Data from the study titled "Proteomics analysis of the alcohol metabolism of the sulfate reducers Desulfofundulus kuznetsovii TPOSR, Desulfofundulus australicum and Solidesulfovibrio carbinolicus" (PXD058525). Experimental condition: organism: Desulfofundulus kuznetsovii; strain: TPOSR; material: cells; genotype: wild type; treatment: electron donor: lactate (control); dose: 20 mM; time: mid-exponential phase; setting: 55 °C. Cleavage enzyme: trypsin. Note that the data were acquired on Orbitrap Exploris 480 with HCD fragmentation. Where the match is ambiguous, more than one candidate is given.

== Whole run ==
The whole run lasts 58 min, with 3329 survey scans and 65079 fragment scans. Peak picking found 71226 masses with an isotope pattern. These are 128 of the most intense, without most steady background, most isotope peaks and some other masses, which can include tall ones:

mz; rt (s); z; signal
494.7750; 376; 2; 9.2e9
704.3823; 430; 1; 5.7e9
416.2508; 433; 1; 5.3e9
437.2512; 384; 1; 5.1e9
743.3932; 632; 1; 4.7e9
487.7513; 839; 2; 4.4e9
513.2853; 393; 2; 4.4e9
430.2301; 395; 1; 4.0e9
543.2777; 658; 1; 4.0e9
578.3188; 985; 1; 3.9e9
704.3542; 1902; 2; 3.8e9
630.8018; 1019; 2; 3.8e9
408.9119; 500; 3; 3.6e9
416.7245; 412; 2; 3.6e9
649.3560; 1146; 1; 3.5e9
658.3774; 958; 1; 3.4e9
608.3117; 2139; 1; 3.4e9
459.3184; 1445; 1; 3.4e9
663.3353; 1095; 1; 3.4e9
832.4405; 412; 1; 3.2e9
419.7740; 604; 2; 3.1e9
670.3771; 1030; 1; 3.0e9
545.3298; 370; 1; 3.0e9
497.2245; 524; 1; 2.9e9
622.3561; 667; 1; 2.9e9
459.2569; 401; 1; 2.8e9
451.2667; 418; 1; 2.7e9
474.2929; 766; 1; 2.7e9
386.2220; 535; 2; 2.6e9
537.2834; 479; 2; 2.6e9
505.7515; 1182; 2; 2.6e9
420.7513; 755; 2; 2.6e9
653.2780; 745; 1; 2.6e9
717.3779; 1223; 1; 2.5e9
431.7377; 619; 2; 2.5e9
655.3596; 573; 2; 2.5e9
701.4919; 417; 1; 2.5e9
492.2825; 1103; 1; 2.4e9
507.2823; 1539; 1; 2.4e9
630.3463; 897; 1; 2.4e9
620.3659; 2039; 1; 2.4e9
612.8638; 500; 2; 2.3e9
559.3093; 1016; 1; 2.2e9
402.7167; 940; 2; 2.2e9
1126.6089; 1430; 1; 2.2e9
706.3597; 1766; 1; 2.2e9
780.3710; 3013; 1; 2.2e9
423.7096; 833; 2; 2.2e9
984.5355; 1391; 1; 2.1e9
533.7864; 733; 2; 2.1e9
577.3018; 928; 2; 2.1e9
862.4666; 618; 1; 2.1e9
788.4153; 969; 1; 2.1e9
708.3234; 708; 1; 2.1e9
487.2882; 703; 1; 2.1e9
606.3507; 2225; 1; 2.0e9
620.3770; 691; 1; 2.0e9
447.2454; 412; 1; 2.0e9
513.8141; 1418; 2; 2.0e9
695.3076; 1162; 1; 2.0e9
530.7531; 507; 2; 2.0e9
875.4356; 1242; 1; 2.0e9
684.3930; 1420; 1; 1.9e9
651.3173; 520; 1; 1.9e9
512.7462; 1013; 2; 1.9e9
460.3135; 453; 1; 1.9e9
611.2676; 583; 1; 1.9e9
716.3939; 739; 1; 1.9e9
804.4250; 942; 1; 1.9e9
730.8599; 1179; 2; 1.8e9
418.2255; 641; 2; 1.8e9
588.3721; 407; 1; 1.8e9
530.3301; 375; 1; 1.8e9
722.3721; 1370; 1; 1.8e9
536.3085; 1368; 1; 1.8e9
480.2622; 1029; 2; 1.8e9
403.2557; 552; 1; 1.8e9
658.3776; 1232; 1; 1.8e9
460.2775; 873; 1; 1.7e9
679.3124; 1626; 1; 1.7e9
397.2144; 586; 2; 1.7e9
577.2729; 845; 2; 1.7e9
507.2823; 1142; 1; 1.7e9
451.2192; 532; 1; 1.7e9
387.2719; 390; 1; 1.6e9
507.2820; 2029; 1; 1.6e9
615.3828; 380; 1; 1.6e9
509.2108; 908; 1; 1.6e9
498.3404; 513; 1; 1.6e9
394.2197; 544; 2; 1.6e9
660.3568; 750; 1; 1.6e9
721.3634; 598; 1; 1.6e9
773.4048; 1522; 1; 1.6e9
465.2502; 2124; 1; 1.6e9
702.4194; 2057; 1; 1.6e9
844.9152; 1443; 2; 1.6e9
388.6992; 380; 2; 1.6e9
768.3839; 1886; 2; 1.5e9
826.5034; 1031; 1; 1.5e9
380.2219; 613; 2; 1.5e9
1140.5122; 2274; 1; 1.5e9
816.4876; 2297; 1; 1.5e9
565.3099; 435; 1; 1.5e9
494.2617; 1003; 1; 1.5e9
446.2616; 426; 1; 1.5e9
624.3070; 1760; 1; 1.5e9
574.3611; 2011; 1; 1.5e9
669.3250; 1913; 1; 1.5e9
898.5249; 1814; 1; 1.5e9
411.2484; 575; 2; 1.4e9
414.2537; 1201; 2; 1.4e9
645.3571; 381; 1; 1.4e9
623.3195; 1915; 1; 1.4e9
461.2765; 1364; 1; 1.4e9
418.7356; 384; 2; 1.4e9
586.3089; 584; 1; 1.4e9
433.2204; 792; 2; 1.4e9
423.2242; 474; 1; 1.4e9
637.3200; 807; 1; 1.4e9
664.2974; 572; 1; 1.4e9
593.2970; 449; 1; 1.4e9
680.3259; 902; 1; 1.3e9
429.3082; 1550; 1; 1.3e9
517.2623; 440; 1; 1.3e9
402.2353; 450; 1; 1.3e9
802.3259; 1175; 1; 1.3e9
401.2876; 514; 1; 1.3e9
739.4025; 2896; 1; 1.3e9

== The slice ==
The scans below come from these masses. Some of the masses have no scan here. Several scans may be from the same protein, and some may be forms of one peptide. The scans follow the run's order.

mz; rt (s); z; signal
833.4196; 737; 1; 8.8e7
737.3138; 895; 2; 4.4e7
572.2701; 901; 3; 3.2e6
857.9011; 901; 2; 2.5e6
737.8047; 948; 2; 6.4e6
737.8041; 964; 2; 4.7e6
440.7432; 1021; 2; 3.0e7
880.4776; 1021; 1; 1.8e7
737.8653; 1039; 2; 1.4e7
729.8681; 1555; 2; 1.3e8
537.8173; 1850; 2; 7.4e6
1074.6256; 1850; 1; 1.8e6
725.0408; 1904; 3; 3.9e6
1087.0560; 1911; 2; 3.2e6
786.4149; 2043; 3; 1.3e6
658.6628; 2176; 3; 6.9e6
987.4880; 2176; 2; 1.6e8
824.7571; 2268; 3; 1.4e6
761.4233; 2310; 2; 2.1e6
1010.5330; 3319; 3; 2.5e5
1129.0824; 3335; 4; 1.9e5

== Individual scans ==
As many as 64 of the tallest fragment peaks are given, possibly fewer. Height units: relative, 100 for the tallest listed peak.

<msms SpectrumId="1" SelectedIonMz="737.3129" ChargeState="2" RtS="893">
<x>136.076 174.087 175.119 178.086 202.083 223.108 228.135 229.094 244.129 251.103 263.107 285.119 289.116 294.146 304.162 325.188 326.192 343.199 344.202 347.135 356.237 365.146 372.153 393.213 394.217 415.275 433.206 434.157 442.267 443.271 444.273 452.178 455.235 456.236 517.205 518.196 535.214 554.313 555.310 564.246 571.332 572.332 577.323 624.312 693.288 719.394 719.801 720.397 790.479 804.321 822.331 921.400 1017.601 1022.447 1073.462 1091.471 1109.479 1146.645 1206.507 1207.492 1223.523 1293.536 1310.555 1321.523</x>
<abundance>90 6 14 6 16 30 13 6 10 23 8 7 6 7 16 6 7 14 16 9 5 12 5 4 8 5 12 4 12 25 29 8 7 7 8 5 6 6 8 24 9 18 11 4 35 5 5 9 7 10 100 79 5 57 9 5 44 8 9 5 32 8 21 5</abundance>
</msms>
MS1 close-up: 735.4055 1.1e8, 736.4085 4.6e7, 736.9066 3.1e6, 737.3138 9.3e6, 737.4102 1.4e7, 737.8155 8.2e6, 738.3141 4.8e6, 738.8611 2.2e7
Proposed peptide: YSNSTVEEMEER - very high
Labelled peaks:
y6+: 822.331
imm. Y: 136.076
y7+: 921.400
y8+: 1022.447
y9+: 1109.479
y5+: 693.288
y10+: 1223.523
a2+: 223.108
y4+: 564.246
b2+: 251.103
y11+: 1310.555
y2+: 304.162
int(SN): 202.083
y1+: 175.119
y3+: 433.206
b3+: 365.146
y6-H2O+: 804.321
b3-H2O+: 347.135
y10-NH3+: 1206.507
y11-NH3+: 1293.536
b4+: 452.178
b5-H2O+: 535.214
int(SN-CO): 174.087
int(SNS): 289.116
y9-H2O+: 1091.471

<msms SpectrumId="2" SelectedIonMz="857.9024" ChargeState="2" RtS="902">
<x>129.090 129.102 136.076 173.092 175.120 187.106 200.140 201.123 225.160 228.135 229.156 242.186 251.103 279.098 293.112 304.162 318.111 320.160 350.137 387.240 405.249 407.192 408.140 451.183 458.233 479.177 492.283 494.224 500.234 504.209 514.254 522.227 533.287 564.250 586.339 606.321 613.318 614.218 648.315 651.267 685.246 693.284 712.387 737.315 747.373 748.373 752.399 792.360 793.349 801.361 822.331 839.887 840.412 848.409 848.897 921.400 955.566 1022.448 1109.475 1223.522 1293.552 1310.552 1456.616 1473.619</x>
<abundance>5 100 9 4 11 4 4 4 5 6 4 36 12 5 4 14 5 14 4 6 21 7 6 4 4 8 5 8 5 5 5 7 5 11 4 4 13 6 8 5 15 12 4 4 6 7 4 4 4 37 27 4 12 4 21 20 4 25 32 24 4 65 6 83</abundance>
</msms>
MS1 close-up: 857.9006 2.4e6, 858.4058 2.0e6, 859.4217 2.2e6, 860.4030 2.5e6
Relative to scan 1, this peptide measures about 241.18 Da heavier. Recurring here: that scan's y4+, y5+, y6+, y7+, y8+, y9+, y10+ and y11+. Shifted by that mass: scan 1's b2+ to 492.283 (b4+ here), b3+ to 606.321 (b5+ here).
Proposed peptide: LKYSNSTVEEMEER - very high
Labelled peaks:
y12+: 1473.619
y11+: 1310.552
y13++: 801.361
b2+: 242.186
y9+: 1109.475
y6+: 822.331
y8+: 1022.448
y10+: 1223.522
b3+: 405.249
precursor-H2O++: 848.897
y7+: 921.400
y2+: 304.162
int(YS): 251.103
y5+: 693.284
y4+: 564.250
y1+: 175.120
imm. Y: 136.076
b3-H2O+: 387.240
b2-NH3+: 225.160
b4+: 492.283
y12++: 737.315
b5+: 606.321
int(TV): 201.123
y13-H2O++: 792.360

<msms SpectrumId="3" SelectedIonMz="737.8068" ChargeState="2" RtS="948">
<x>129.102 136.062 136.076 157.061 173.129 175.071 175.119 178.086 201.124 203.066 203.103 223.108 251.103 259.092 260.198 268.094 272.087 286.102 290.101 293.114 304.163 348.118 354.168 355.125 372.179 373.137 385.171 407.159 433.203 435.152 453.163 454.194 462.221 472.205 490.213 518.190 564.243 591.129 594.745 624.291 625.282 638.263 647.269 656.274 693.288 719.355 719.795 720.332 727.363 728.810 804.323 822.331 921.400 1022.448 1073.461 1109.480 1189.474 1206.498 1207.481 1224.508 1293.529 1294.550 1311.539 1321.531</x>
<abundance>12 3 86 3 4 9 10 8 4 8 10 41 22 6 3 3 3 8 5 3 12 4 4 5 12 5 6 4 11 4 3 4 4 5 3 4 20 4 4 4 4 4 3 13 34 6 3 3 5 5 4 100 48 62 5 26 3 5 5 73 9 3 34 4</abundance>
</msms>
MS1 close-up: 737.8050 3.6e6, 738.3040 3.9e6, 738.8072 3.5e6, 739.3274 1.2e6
Against scan 1, the neutral mass is about 0.99 Da heavier. Shared peaks include scan 1's y2+, y3+, y4+, y5+, y6+, y7+, y8+ and y9+. Moved by the same mass: scan 1's b4+ to 453.163, y10+ to 1224.508, y11+ to 1311.539.
Proposed peptide: YSN(+0.98)STVEEMEER - very high
Labelled peaks:
y6+: 822.331
imm. Y: 136.076
y10+: 1224.508
y8+: 1022.448
y7+: 921.400
a2+: 223.108
y11+: 1311.539
y5+: 693.288
y9+: 1109.480
b2+: 251.103
y4+: 564.243
y11++: 656.274
y2+: 304.163
y3+: 433.203
y1+: 175.119
y11-H2O+: 1293.529
int(SN(+0.98)-CO): 175.071
int(SN(+0.98)): 203.066
int(EE): 259.092
int(SN(+0.98)S): 290.101
y10-H2O+: 1206.498
y10-NH3+: 1207.481
y6-H2O+: 804.323
int(TV): 201.124
b3-H2O+: 348.118
b4-H2O+: 435.152
int(TV-CO): 173.129
b4+: 453.163
int(SN(+0.98)S-H2O): 272.087
y11-H2O++: 647.269

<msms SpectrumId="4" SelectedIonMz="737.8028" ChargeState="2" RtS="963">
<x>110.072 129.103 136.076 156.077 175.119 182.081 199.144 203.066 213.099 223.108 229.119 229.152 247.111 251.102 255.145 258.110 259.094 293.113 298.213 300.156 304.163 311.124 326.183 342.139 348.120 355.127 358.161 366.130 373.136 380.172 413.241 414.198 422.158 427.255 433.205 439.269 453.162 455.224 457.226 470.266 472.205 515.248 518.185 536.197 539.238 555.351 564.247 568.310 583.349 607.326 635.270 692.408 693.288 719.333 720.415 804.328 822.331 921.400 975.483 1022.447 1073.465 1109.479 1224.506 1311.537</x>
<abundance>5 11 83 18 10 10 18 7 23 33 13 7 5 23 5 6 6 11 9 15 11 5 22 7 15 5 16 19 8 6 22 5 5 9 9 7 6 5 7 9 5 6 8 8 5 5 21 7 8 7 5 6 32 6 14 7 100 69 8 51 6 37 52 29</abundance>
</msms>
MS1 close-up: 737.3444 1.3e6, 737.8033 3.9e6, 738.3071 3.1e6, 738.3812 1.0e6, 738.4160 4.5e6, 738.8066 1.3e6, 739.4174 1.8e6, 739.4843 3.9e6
Same precursor as scan 3 and at about the same time. The peaks in common include scan 3's y4+, y5+, y6+, y7+, y8+, y9+, y10+ and y11+.
Proposed peptide: YSN(+0.98)STVEEMEER - very high
Labelled peaks:
y6+: 822.331
imm. Y: 136.076
y7+: 921.400
y10+: 1224.506
y8+: 1022.447
y9+: 1109.479
a2+: 223.108
y5+: 693.288
y11+: 1311.537
b2+: 251.102
y4+: 564.247
b3+: 366.130
int(VEE): 358.161
b3-H2O+: 348.120
int(VE): 229.119
y2+: 304.163
y1+: 175.119
y3+: 433.205
b5-H2O+: 536.197
y6-H2O+: 804.328
int(SN(+0.98)): 203.066
b4+: 453.162
int(EE): 259.094
b6-H2O+: 635.270

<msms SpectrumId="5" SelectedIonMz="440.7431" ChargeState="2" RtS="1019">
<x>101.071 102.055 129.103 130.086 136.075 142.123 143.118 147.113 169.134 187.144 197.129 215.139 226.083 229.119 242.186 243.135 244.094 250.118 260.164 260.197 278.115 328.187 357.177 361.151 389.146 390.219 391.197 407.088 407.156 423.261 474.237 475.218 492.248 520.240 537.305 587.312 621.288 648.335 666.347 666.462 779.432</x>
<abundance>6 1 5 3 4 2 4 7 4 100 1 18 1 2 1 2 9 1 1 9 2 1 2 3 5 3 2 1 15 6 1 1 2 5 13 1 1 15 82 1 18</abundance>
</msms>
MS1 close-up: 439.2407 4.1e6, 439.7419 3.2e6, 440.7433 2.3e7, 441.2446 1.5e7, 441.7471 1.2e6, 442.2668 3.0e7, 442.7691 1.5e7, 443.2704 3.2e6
Proposed peptide: TLENYLK - very high
Labelled peaks:
a2+: 187.144
y5+: 666.347
y6+: 779.432
b2+: 215.139
int(ENY): 407.156
y5-H2O+: 648.335
y4+: 537.305
int(EN): 244.094
y2+: 260.197
y1+: 147.113
y3+: 423.261
int(ENY-H2O): 389.146
int(LENY): 520.240
y1-H2O+: 129.103
imm. Y: 136.075
y1-NH3+: 130.086
y6++: 390.219
int(LEN): 357.177
int(NYL): 391.197
int(LE): 243.135
int(NY): 278.115
int(EN-H2O): 226.083
int(NY-CO): 250.118
b2-H2O+: 197.129
y2-H2O+: 242.186
b5+: 621.288
imm. E: 102.055

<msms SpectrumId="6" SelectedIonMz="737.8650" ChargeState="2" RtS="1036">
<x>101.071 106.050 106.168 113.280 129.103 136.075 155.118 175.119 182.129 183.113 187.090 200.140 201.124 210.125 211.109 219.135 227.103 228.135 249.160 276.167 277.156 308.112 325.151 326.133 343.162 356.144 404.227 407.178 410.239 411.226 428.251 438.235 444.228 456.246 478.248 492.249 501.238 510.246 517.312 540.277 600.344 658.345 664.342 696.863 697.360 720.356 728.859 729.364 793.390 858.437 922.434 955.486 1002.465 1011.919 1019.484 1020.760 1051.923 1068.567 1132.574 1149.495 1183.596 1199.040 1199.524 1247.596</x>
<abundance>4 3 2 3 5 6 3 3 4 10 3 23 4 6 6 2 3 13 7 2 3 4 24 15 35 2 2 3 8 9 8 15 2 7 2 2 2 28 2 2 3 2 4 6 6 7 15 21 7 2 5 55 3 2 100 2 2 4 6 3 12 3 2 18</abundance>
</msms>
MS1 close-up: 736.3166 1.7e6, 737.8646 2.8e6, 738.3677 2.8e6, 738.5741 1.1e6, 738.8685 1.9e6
Proposed peptide: QVDIPEEM(+15.99)IQTR - very high
Labelled peaks:
y8+: 1019.484
y8-CH4SO+: 955.486
b3+: 343.162
y8++: 510.246
b3-H2O+: 325.151
a2+: 200.140
precursor-H2O++ M+1: 729.364
y10+: 1247.596
precursor-H2O++: 728.859
b4-H2O+: 438.235
b3-NH3+: 326.133
b2+: 228.135
y10-CH4SO+: 1183.596
a4+: 428.251
y6+: 793.390
b4+: 456.246
y9+: 1132.574
b2-H2O+: 210.125
b2-NH3+: 211.109
y7+: 922.434
a1+: 101.071
y9-CH4SO+: 1068.567
y5+: 664.342
y8-NH3+: 1002.465
y5-CH4SO+: 600.344
y1+: 175.119
int(PE): 227.103
y3+: 404.227
int(PEE): 356.144
y7-CH4SO+: 858.437
y8-H2O++: 501.238
y2+: 276.167
y4+: 517.312
y8-CH4SO++: 478.248

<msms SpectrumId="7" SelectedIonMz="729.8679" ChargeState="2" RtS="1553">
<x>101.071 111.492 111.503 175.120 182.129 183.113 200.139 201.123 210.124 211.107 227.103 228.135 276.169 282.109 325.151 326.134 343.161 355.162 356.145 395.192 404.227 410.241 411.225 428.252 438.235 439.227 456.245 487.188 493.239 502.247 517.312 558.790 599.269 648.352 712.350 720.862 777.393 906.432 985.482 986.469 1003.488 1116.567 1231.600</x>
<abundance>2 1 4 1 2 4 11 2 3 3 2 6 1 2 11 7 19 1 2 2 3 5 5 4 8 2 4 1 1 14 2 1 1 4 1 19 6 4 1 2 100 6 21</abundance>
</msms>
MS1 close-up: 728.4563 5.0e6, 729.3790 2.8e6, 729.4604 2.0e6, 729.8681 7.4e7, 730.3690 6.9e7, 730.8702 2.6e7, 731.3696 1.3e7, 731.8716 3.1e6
Compared with scan 6, this peptide measures about 15.99 Da lighter. The peaks in common include scan 6's b2+, b3+, b4+, y1+, y2+, y3+ and y4+. Moved by the same mass, divided by the ion's charge: scan 6's y5+ to 648.352, y6+ to 777.393, y7+ to 906.432, y8+ to 1003.488, y8++ to 502.247.
Proposed peptide: QVDIPEEMIQTR - very high
Labelled peaks:
y8+: 1003.488
y10+: 1231.600
precursor-H2O++: 720.862
b3+: 343.161
y8++: 502.247
a2+: 200.139
b3-H2O+: 325.151
b4-H2O+: 438.235
b3-NH3+: 326.134
b2+: 228.135
y6+: 777.393
y9+: 1116.567
b4+: 456.245
y5+: 648.352
y7+: 906.432
a4+: 428.252
b2-H2O+: 210.124
y3+: 404.227
b2-NH3+: 211.107
a1+: 101.071
y4+: 517.312
int(PEE): 356.145
y8-NH3+: 986.469
int(PE): 227.103
y8-H2O++: 493.239
y8-H2O+: 985.482
y1+: 175.120
y2+: 276.169
y9++: 558.790
int(PEEM): 487.188

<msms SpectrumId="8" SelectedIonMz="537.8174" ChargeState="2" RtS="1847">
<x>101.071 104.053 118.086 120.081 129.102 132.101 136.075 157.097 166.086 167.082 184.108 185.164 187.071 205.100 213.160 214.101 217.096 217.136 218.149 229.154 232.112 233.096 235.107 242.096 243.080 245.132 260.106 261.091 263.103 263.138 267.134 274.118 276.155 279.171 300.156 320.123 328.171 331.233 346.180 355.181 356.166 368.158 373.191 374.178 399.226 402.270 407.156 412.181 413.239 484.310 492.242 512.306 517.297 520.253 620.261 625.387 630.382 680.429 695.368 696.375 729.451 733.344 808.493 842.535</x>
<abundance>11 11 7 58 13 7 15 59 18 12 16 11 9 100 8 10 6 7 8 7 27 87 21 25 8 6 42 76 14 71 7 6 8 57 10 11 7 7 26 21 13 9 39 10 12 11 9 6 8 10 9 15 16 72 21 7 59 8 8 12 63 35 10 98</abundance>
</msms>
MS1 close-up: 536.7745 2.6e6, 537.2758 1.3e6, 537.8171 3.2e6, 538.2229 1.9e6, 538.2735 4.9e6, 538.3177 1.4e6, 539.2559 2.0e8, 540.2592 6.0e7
Proposed peptide: TMLVLDAIAK - very high
Labelled peaks:
a2+: 205.100
y8+: 842.535
b2+: 233.096
y7+: 729.451
y6+: 630.382
b3+: 346.180
y5+: 517.297
y1-H2O+: 129.102
int(VLDA): 399.226
y4+: 402.270
imm. M: 104.053
int(LDA): 300.156
y2+: 218.149
int(LDAI): 413.239
b3-H2O+: 328.171
y3+: 331.233

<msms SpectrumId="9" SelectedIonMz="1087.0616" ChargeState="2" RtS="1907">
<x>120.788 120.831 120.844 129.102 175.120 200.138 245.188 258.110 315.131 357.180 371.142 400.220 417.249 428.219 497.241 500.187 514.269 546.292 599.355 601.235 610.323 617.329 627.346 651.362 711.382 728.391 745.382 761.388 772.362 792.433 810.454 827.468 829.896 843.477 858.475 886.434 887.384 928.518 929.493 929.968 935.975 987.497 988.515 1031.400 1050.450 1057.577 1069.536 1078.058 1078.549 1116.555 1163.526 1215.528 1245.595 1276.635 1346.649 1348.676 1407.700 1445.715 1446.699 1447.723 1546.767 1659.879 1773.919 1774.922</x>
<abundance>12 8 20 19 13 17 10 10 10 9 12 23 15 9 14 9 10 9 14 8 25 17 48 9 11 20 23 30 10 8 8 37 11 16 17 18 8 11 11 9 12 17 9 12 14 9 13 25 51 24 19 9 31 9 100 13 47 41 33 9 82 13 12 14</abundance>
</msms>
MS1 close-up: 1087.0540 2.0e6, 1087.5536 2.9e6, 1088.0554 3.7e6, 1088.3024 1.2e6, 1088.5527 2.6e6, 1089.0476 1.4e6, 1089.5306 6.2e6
Proposed peptide: AKAENITVTEEEIQAEIER - high
Labelled peaks:
y11+: 1346.649
y13+: 1546.767
precursor-NH3++: 1078.549
b6+: 627.346
y12+: 1445.715
b8+: 827.468
y10+: 1245.595
precursor-H2O++: 1078.058
b6-NH3+: 610.323
y9+: 1116.555
y6+: 745.382
b4+: 400.220
b7+: 728.391
y5+: 617.329
b2+: 200.138
y8+: 987.497
y7+: 858.475
y3+: 417.249
y15+ M+1: 1774.922
a6+: 599.355
b5-NH3+: 497.241
y1+: 175.120
y15+: 1773.919
b9+: 928.518
int(AEN): 315.131
b5+: 514.269
int(AENI): 428.219
int(ENI): 357.180
y4+: 546.292

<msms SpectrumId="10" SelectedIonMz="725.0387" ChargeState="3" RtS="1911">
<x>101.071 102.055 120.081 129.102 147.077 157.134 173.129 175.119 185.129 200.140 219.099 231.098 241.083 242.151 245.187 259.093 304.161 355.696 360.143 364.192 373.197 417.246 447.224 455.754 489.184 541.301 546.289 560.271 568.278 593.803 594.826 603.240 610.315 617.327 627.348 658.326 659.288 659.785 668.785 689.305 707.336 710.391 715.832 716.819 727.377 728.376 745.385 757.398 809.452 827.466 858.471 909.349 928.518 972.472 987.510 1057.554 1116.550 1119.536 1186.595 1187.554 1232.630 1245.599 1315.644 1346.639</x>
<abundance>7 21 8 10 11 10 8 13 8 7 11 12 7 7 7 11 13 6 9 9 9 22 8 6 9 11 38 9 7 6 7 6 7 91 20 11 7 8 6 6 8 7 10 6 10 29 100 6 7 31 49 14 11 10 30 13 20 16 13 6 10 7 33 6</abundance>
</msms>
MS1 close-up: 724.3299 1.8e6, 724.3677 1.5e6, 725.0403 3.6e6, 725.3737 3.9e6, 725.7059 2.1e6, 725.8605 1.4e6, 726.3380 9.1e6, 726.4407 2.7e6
Same neutral mass as scan 9, in a different charge state and at about the same time. The peaks in common include that scan's y4+, y5+, y6+, y7+, y8+, y9+, y10+ and y11+.
Proposed peptide: AKAENITVTEEEIQAEIER - very high
Labelled peaks:
y6+: 745.385
y5+: 617.327
y7+: 858.471
y4+: 546.289
b12+: 1315.644
b8+: 827.466
y8+: 987.510
y3+: 417.246
imm. E: 102.055
b6+: 627.348
y9+: 1116.550
b10+: 1057.554
b11+: 1186.595
y2+: 304.161
y1+: 175.119
int(TE): 231.098
b9+: 928.518
int(EE): 259.093
b12++: 658.326
y6-H2O+: 727.377
y6-H2O++: 364.192
y6++: 373.197
int(TEE): 360.143
int(TEEE): 489.184
y10+: 1245.599
int(EE-H2O): 241.083
b6-NH3+: 610.315
b7-H2O+: 710.391
b8-H2O+: 809.452
b2+: 200.140
imm. Q: 101.071
int(IQ): 242.151
b7-H2O++: 355.696
b11++: 593.803
y11+: 1346.639
b9-H2O++: 455.754

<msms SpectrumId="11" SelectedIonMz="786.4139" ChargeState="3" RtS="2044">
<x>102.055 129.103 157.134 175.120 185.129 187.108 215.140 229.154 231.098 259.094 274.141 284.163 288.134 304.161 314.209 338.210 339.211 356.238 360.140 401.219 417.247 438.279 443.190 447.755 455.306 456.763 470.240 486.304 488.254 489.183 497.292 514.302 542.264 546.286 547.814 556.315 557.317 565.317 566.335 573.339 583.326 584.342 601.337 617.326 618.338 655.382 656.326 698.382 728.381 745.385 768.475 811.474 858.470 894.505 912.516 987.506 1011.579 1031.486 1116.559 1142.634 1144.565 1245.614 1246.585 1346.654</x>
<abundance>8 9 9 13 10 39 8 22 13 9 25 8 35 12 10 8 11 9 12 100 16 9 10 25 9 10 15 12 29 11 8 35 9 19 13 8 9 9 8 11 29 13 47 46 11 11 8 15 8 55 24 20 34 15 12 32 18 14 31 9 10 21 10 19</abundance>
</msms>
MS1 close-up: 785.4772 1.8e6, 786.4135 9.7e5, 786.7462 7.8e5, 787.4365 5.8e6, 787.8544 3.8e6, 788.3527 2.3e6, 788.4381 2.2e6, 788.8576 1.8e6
Against scan 9, this peptide measures about 184.11 Da heavier. Recurring here: scan 9's y4+, y5+, y6+, y7+, y8+, y9+, y10+ and y11+. Moved by the same mass: scan 9's b4+ to 584.342 (b6+ here), b5+ to 698.382 (b7+ here), b6+ to 811.474 (b8+ here), b7+ to 912.516 (b9+ here), b8+ to 1011.579 (b10+ here).
Proposed peptide: AIAKAENITVTEEEIQAEIER - very high
Labelled peaks:
y6+: 745.385
y5+: 617.326
y7+: 858.470
y8+: 987.506
y9+: 1116.559
b9-H2O++: 447.755
y10+: 1245.614
b8+: 811.474
y11+: 1346.654
y4+: 546.286
b10+: 1011.579
y3+: 417.247
b9-H2O+: 894.505
b7+: 698.382
b6+: 584.342
b11-H2O++: 547.814
y1+: 175.120
int(TE): 231.098
int(TEE): 360.140
y2+: 304.161
b9+: 912.516
int(TEEE): 489.183
b9++: 456.763
b2+: 185.129
int(ITV): 314.209
a2+: 157.134
b5+: 455.306
b5-NH3+: 438.279
int(EE): 259.094
b10-H2O++: 497.292
int(IT): 215.140
b6-H2O+: 566.335
imm. E: 102.055
b6-NH3++: 284.163

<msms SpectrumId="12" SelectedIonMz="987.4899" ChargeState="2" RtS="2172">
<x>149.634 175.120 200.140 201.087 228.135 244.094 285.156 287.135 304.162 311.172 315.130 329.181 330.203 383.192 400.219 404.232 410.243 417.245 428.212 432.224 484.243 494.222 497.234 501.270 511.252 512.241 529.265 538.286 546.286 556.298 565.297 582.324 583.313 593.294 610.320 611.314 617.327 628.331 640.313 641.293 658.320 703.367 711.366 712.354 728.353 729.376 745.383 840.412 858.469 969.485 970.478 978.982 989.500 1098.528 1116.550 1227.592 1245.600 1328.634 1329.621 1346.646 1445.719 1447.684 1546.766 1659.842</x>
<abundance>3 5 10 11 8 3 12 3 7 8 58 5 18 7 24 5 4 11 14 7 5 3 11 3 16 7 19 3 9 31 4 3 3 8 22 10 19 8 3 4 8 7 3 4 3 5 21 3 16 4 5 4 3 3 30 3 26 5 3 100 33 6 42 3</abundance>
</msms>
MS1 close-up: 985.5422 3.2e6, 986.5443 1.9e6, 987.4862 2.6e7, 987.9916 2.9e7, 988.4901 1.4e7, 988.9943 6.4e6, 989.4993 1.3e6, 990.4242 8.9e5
Relative to scan 10, this peptide measures about 199.13 Da lighter. Shared peaks include scan 10's y3+, y4+, y5+, y6+, y7+, y9+, y10+ and y11+. Moved by the same mass: scan 10's b6+ to 428.212 (b4+ here), b8+ to 628.331 (b6+ here), b9+ to 729.376 (b7+ here).
Proposed peptide: AENITVTEEEIQAEIER - very high
Labelled peaks:
y11+: 1346.646
b3+: 315.130
y13+: 1546.766
y12+: 1445.719
y9+: 1116.550
y10+: 1245.600
y3-NH3+: 400.219
b6-H2O+: 610.320
y6+: 745.383
b5+: 529.265
y5+: 617.327
y7+: 858.469
b5-H2O+: 511.252
b4+: 428.212
b2+: 201.087
y3+: 417.245
int(NI-CO): 200.140
y4+: 546.286
b6+: 628.331
int(NIT-H2O): 311.172
int(NI): 228.135
b5-NH3+: 512.241
y2+: 304.162
y1+: 175.120
b7+: 729.376
y8-NH3+: 970.478
y11-H2O+: 1328.634
int(NIT): 329.181
precursor-NH3++: 978.982
b7-NH3+: 712.354
int(EN): 244.094
y10-H2O+: 1227.592
b8-H2O+: 840.412
y14+: 1659.842
a5+: 501.270
b7-H2O+: 711.366
y6-NH3+: 728.353
y11-NH3+: 1329.621
a3+: 287.135

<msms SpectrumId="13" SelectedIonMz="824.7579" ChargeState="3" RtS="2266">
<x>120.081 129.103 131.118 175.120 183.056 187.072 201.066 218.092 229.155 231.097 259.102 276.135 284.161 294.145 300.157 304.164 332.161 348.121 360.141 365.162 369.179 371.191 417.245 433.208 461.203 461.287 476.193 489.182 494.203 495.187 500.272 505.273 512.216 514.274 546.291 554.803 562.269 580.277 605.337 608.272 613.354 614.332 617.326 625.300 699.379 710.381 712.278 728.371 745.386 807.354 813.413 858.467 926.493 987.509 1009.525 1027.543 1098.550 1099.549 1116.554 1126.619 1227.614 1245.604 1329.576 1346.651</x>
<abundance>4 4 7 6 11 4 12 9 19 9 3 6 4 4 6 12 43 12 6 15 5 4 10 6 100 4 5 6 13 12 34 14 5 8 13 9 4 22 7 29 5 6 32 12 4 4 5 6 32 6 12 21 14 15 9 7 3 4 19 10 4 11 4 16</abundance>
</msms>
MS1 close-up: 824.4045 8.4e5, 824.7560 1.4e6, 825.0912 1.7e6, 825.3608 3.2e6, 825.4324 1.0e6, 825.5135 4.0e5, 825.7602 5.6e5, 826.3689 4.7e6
Relative to scan 11, this peptide measures about 115.03 Da heavier. The peaks in common include scan 11's y4+, y5+, y6+, y7+, y8+, y9+, y10+ and y11+. Moved by the same mass: scan 11's b2+ to 300.157 (b3+ here), b6+ to 699.379 (b7+ here), b7+ to 813.413 (b8+ here), b8+ to 926.493 (b9+ here), b9+ to 1027.543 (b10+ here).
Proposed peptide: DAIAKAENITVTEEEIQAEIER - very high
Labelled peaks:
y6+: 745.386
y5+: 617.326
y7+: 858.467
y9+: 1116.554
y11+: 1346.651
y8+: 987.509
b9+: 926.493
b10-H2O++: 505.273
y4+: 546.291
y2+: 304.164
b8+: 813.413
y10+: 1245.604
b11+: 1126.619
y3+: 417.245
b10-H2O+: 1009.525
b11-H2O++: 554.803
int(TE): 231.097
b10++: 514.274
b12-H2O++: 605.337
b10+: 1027.543
b12++: 614.332
int(TEEE): 489.182
int(TEE): 360.141
y6-NH3+: 728.371
y1+: 175.120
b3+: 300.157
b7+: 699.379
b2+: 187.072
b4+: 371.191
y9-H2O+ M+1: 1099.549
y9-H2O+: 1098.550

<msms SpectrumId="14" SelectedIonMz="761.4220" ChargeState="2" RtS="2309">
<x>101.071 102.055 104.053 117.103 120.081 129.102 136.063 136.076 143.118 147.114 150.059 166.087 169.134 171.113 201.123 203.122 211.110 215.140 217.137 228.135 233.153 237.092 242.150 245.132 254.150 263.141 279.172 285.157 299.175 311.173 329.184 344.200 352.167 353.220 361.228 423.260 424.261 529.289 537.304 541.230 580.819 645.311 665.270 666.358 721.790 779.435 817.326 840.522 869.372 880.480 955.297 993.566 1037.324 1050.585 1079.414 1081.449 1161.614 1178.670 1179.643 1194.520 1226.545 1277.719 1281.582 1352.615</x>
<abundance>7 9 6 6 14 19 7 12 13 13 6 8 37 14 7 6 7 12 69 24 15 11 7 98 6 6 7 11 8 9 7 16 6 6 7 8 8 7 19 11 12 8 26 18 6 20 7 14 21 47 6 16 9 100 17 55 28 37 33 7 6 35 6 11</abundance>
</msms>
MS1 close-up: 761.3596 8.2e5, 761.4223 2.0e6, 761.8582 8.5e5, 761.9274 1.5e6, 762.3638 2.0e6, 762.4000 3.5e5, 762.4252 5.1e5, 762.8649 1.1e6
Relative to scan 5, this peptide measures about 641.36 Da heavier. The peaks in common include scan 5's y1+, y3+, y4+, y5+ and y6+.
Proposed peptide: LMVQGLTLENYLK - very high
Labelled peaks:
y9+: 1050.585
b2+: 245.132
a2+: 217.137
y7+: 880.480
y11+: 1277.719
y10-NH3+: 1161.614
int(VQ): 228.135
y6+: 779.435
y4+: 537.304
y1-H2O+: 129.102
y5+: 666.358
y8+: 993.566
b3+: 344.200
int(GL): 171.113
int(GL-CO): 143.118
y1+: 147.114
imm. Y: 136.076
y10-H2O++: 580.819
int(LT): 215.140
int(VQG): 285.157
imm. E: 102.055
y3+: 423.260
imm. Q: 101.071
b5+: 529.289
imm. M: 104.053

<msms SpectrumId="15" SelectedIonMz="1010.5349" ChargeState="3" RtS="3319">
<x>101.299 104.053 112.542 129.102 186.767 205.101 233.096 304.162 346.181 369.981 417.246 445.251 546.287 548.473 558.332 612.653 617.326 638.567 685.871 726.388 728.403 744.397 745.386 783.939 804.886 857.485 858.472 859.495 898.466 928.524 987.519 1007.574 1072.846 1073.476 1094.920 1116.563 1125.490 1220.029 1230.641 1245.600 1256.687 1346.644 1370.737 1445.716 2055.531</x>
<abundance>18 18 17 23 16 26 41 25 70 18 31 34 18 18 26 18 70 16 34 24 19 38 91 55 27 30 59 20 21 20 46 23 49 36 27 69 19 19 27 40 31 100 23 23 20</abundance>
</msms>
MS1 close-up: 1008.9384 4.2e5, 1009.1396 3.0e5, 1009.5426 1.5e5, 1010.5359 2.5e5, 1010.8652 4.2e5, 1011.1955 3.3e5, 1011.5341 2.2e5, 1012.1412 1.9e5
Relative to scan 13, this peptide measures about 557.33 Da heavier. Shared peaks include scan 13's y4+, y5+, y6+, y7+, y8+, y9+, y10+ and y11+. Moved by the same mass: scan 13's b2+ to 744.397 (b7+ here), b3+ to 857.485 (b8+ here), b4+ to 928.524 (b9+ here), b7+ to 1256.687 (b12+ here), b8+ to 1370.737 (b13+ here).
Proposed peptide: TMLVLDAIAKAENITVTEEEIQAEIER - very high
Labelled peaks:
y11+: 1346.644
y6+: 745.386
b3+: 346.181
y5+: 617.326
y9+: 1116.563
y7+: 858.472
b15-H2O++: 783.939
y8+: 987.519
b2+: 233.096
y10+: 1245.600
b7+: 744.397
b13++: 685.871
b4+: 445.251
b12+: 1256.687
y3+: 417.246
b8+: 857.485
a2+: 205.101
b5+: 558.332
y2+: 304.162
b7-H2O+: 726.388
b13+: 1370.737
y12+: 1445.716
b9+: 928.524
imm. M: 104.053
y4+: 546.287

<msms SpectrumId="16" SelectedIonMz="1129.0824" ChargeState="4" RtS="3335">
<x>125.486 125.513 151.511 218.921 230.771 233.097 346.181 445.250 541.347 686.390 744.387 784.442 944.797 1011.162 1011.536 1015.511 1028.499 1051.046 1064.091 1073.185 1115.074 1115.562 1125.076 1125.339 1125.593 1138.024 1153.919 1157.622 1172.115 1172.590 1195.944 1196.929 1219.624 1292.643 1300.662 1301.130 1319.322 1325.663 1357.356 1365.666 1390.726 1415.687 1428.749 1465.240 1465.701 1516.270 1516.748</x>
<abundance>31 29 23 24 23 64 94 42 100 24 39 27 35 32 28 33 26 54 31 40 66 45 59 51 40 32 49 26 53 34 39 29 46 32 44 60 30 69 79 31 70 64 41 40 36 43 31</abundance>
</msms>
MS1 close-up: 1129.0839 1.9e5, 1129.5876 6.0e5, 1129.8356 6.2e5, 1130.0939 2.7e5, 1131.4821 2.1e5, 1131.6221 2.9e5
Against scan 15, this peptide measures about 1483.72 Da heavier. Shared peaks include that scan's b2+, b3+, b4+ and b7+.
Proposed peptide: TMLVLDAIAKAENITVTEEEIQAEIERMAKEMQQDPAVVR - high
Labelled peaks:
y5+: 541.347
b3+: 346.181
b36+++: 1357.356
y19++: 1115.074
y24++: 1415.687
b2+: 233.097
y18++: 1051.046
y32+++: 1219.624
y11+: 1300.662
b4+: 445.250
y25++: 1465.240
b7+: 744.387
y31+++: 1195.944
y10+: 1172.590
y17++: 1015.511
y35+++: 1319.322
y7+: 784.442
b31+++: 1157.622

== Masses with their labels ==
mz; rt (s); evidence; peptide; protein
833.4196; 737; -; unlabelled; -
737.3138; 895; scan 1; YSNSTVEEMEER; tig
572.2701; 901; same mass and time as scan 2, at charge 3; LKYSNSTVEEMEER; tig
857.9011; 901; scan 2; LKYSNSTVEEMEER; tig
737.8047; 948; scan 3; YSN(+0.98)STVEEMEER; tig
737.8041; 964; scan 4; YSN(+0.98)STVEEMEER; tig
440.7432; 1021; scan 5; TLENYLK; tig
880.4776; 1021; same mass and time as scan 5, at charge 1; TLENYLK; tig
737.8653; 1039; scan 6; QVDIPEEM(+15.99)IQTR; tig
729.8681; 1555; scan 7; QVDIPEEMIQTR; tig
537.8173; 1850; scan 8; TMLVLDAIAK; tig
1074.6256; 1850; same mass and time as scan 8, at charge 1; TMLVLDAIAK; tig
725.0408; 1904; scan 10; AKAENITVTEEEIQAEIER; tig
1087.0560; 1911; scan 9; AKAENITVTEEEIQAEIER; tig
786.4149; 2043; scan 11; AIAKAENITVTEEEIQAEIER; tig
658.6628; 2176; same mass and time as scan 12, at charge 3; AENITVTEEEIQAEIER; tig
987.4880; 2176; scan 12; AENITVTEEEIQAEIER; tig
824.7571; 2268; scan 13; DAIAKAENITVTEEEIQAEIER; tig
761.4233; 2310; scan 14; LMVQGLTLENYLK; tig
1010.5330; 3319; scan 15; TMLVLDAIAKAENITVTEEEIQAEIER; tig
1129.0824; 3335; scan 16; TMLVLDAIAKAENITVTEEEIQAEIERMAKEMQQDPAVVR; tig

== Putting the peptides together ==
- Scans 1, 2, 3, 4, 5, 6, 7, 8, 9, 10, 11, 12, 13, 14, 15 and 16: 12 peptides of Trigger factor (tig, A0A1M6IYP4, Desulfofundulus thermosubterraneus). These scans cover residues 300-311, 323-347 and 358-397 of its 438 residues.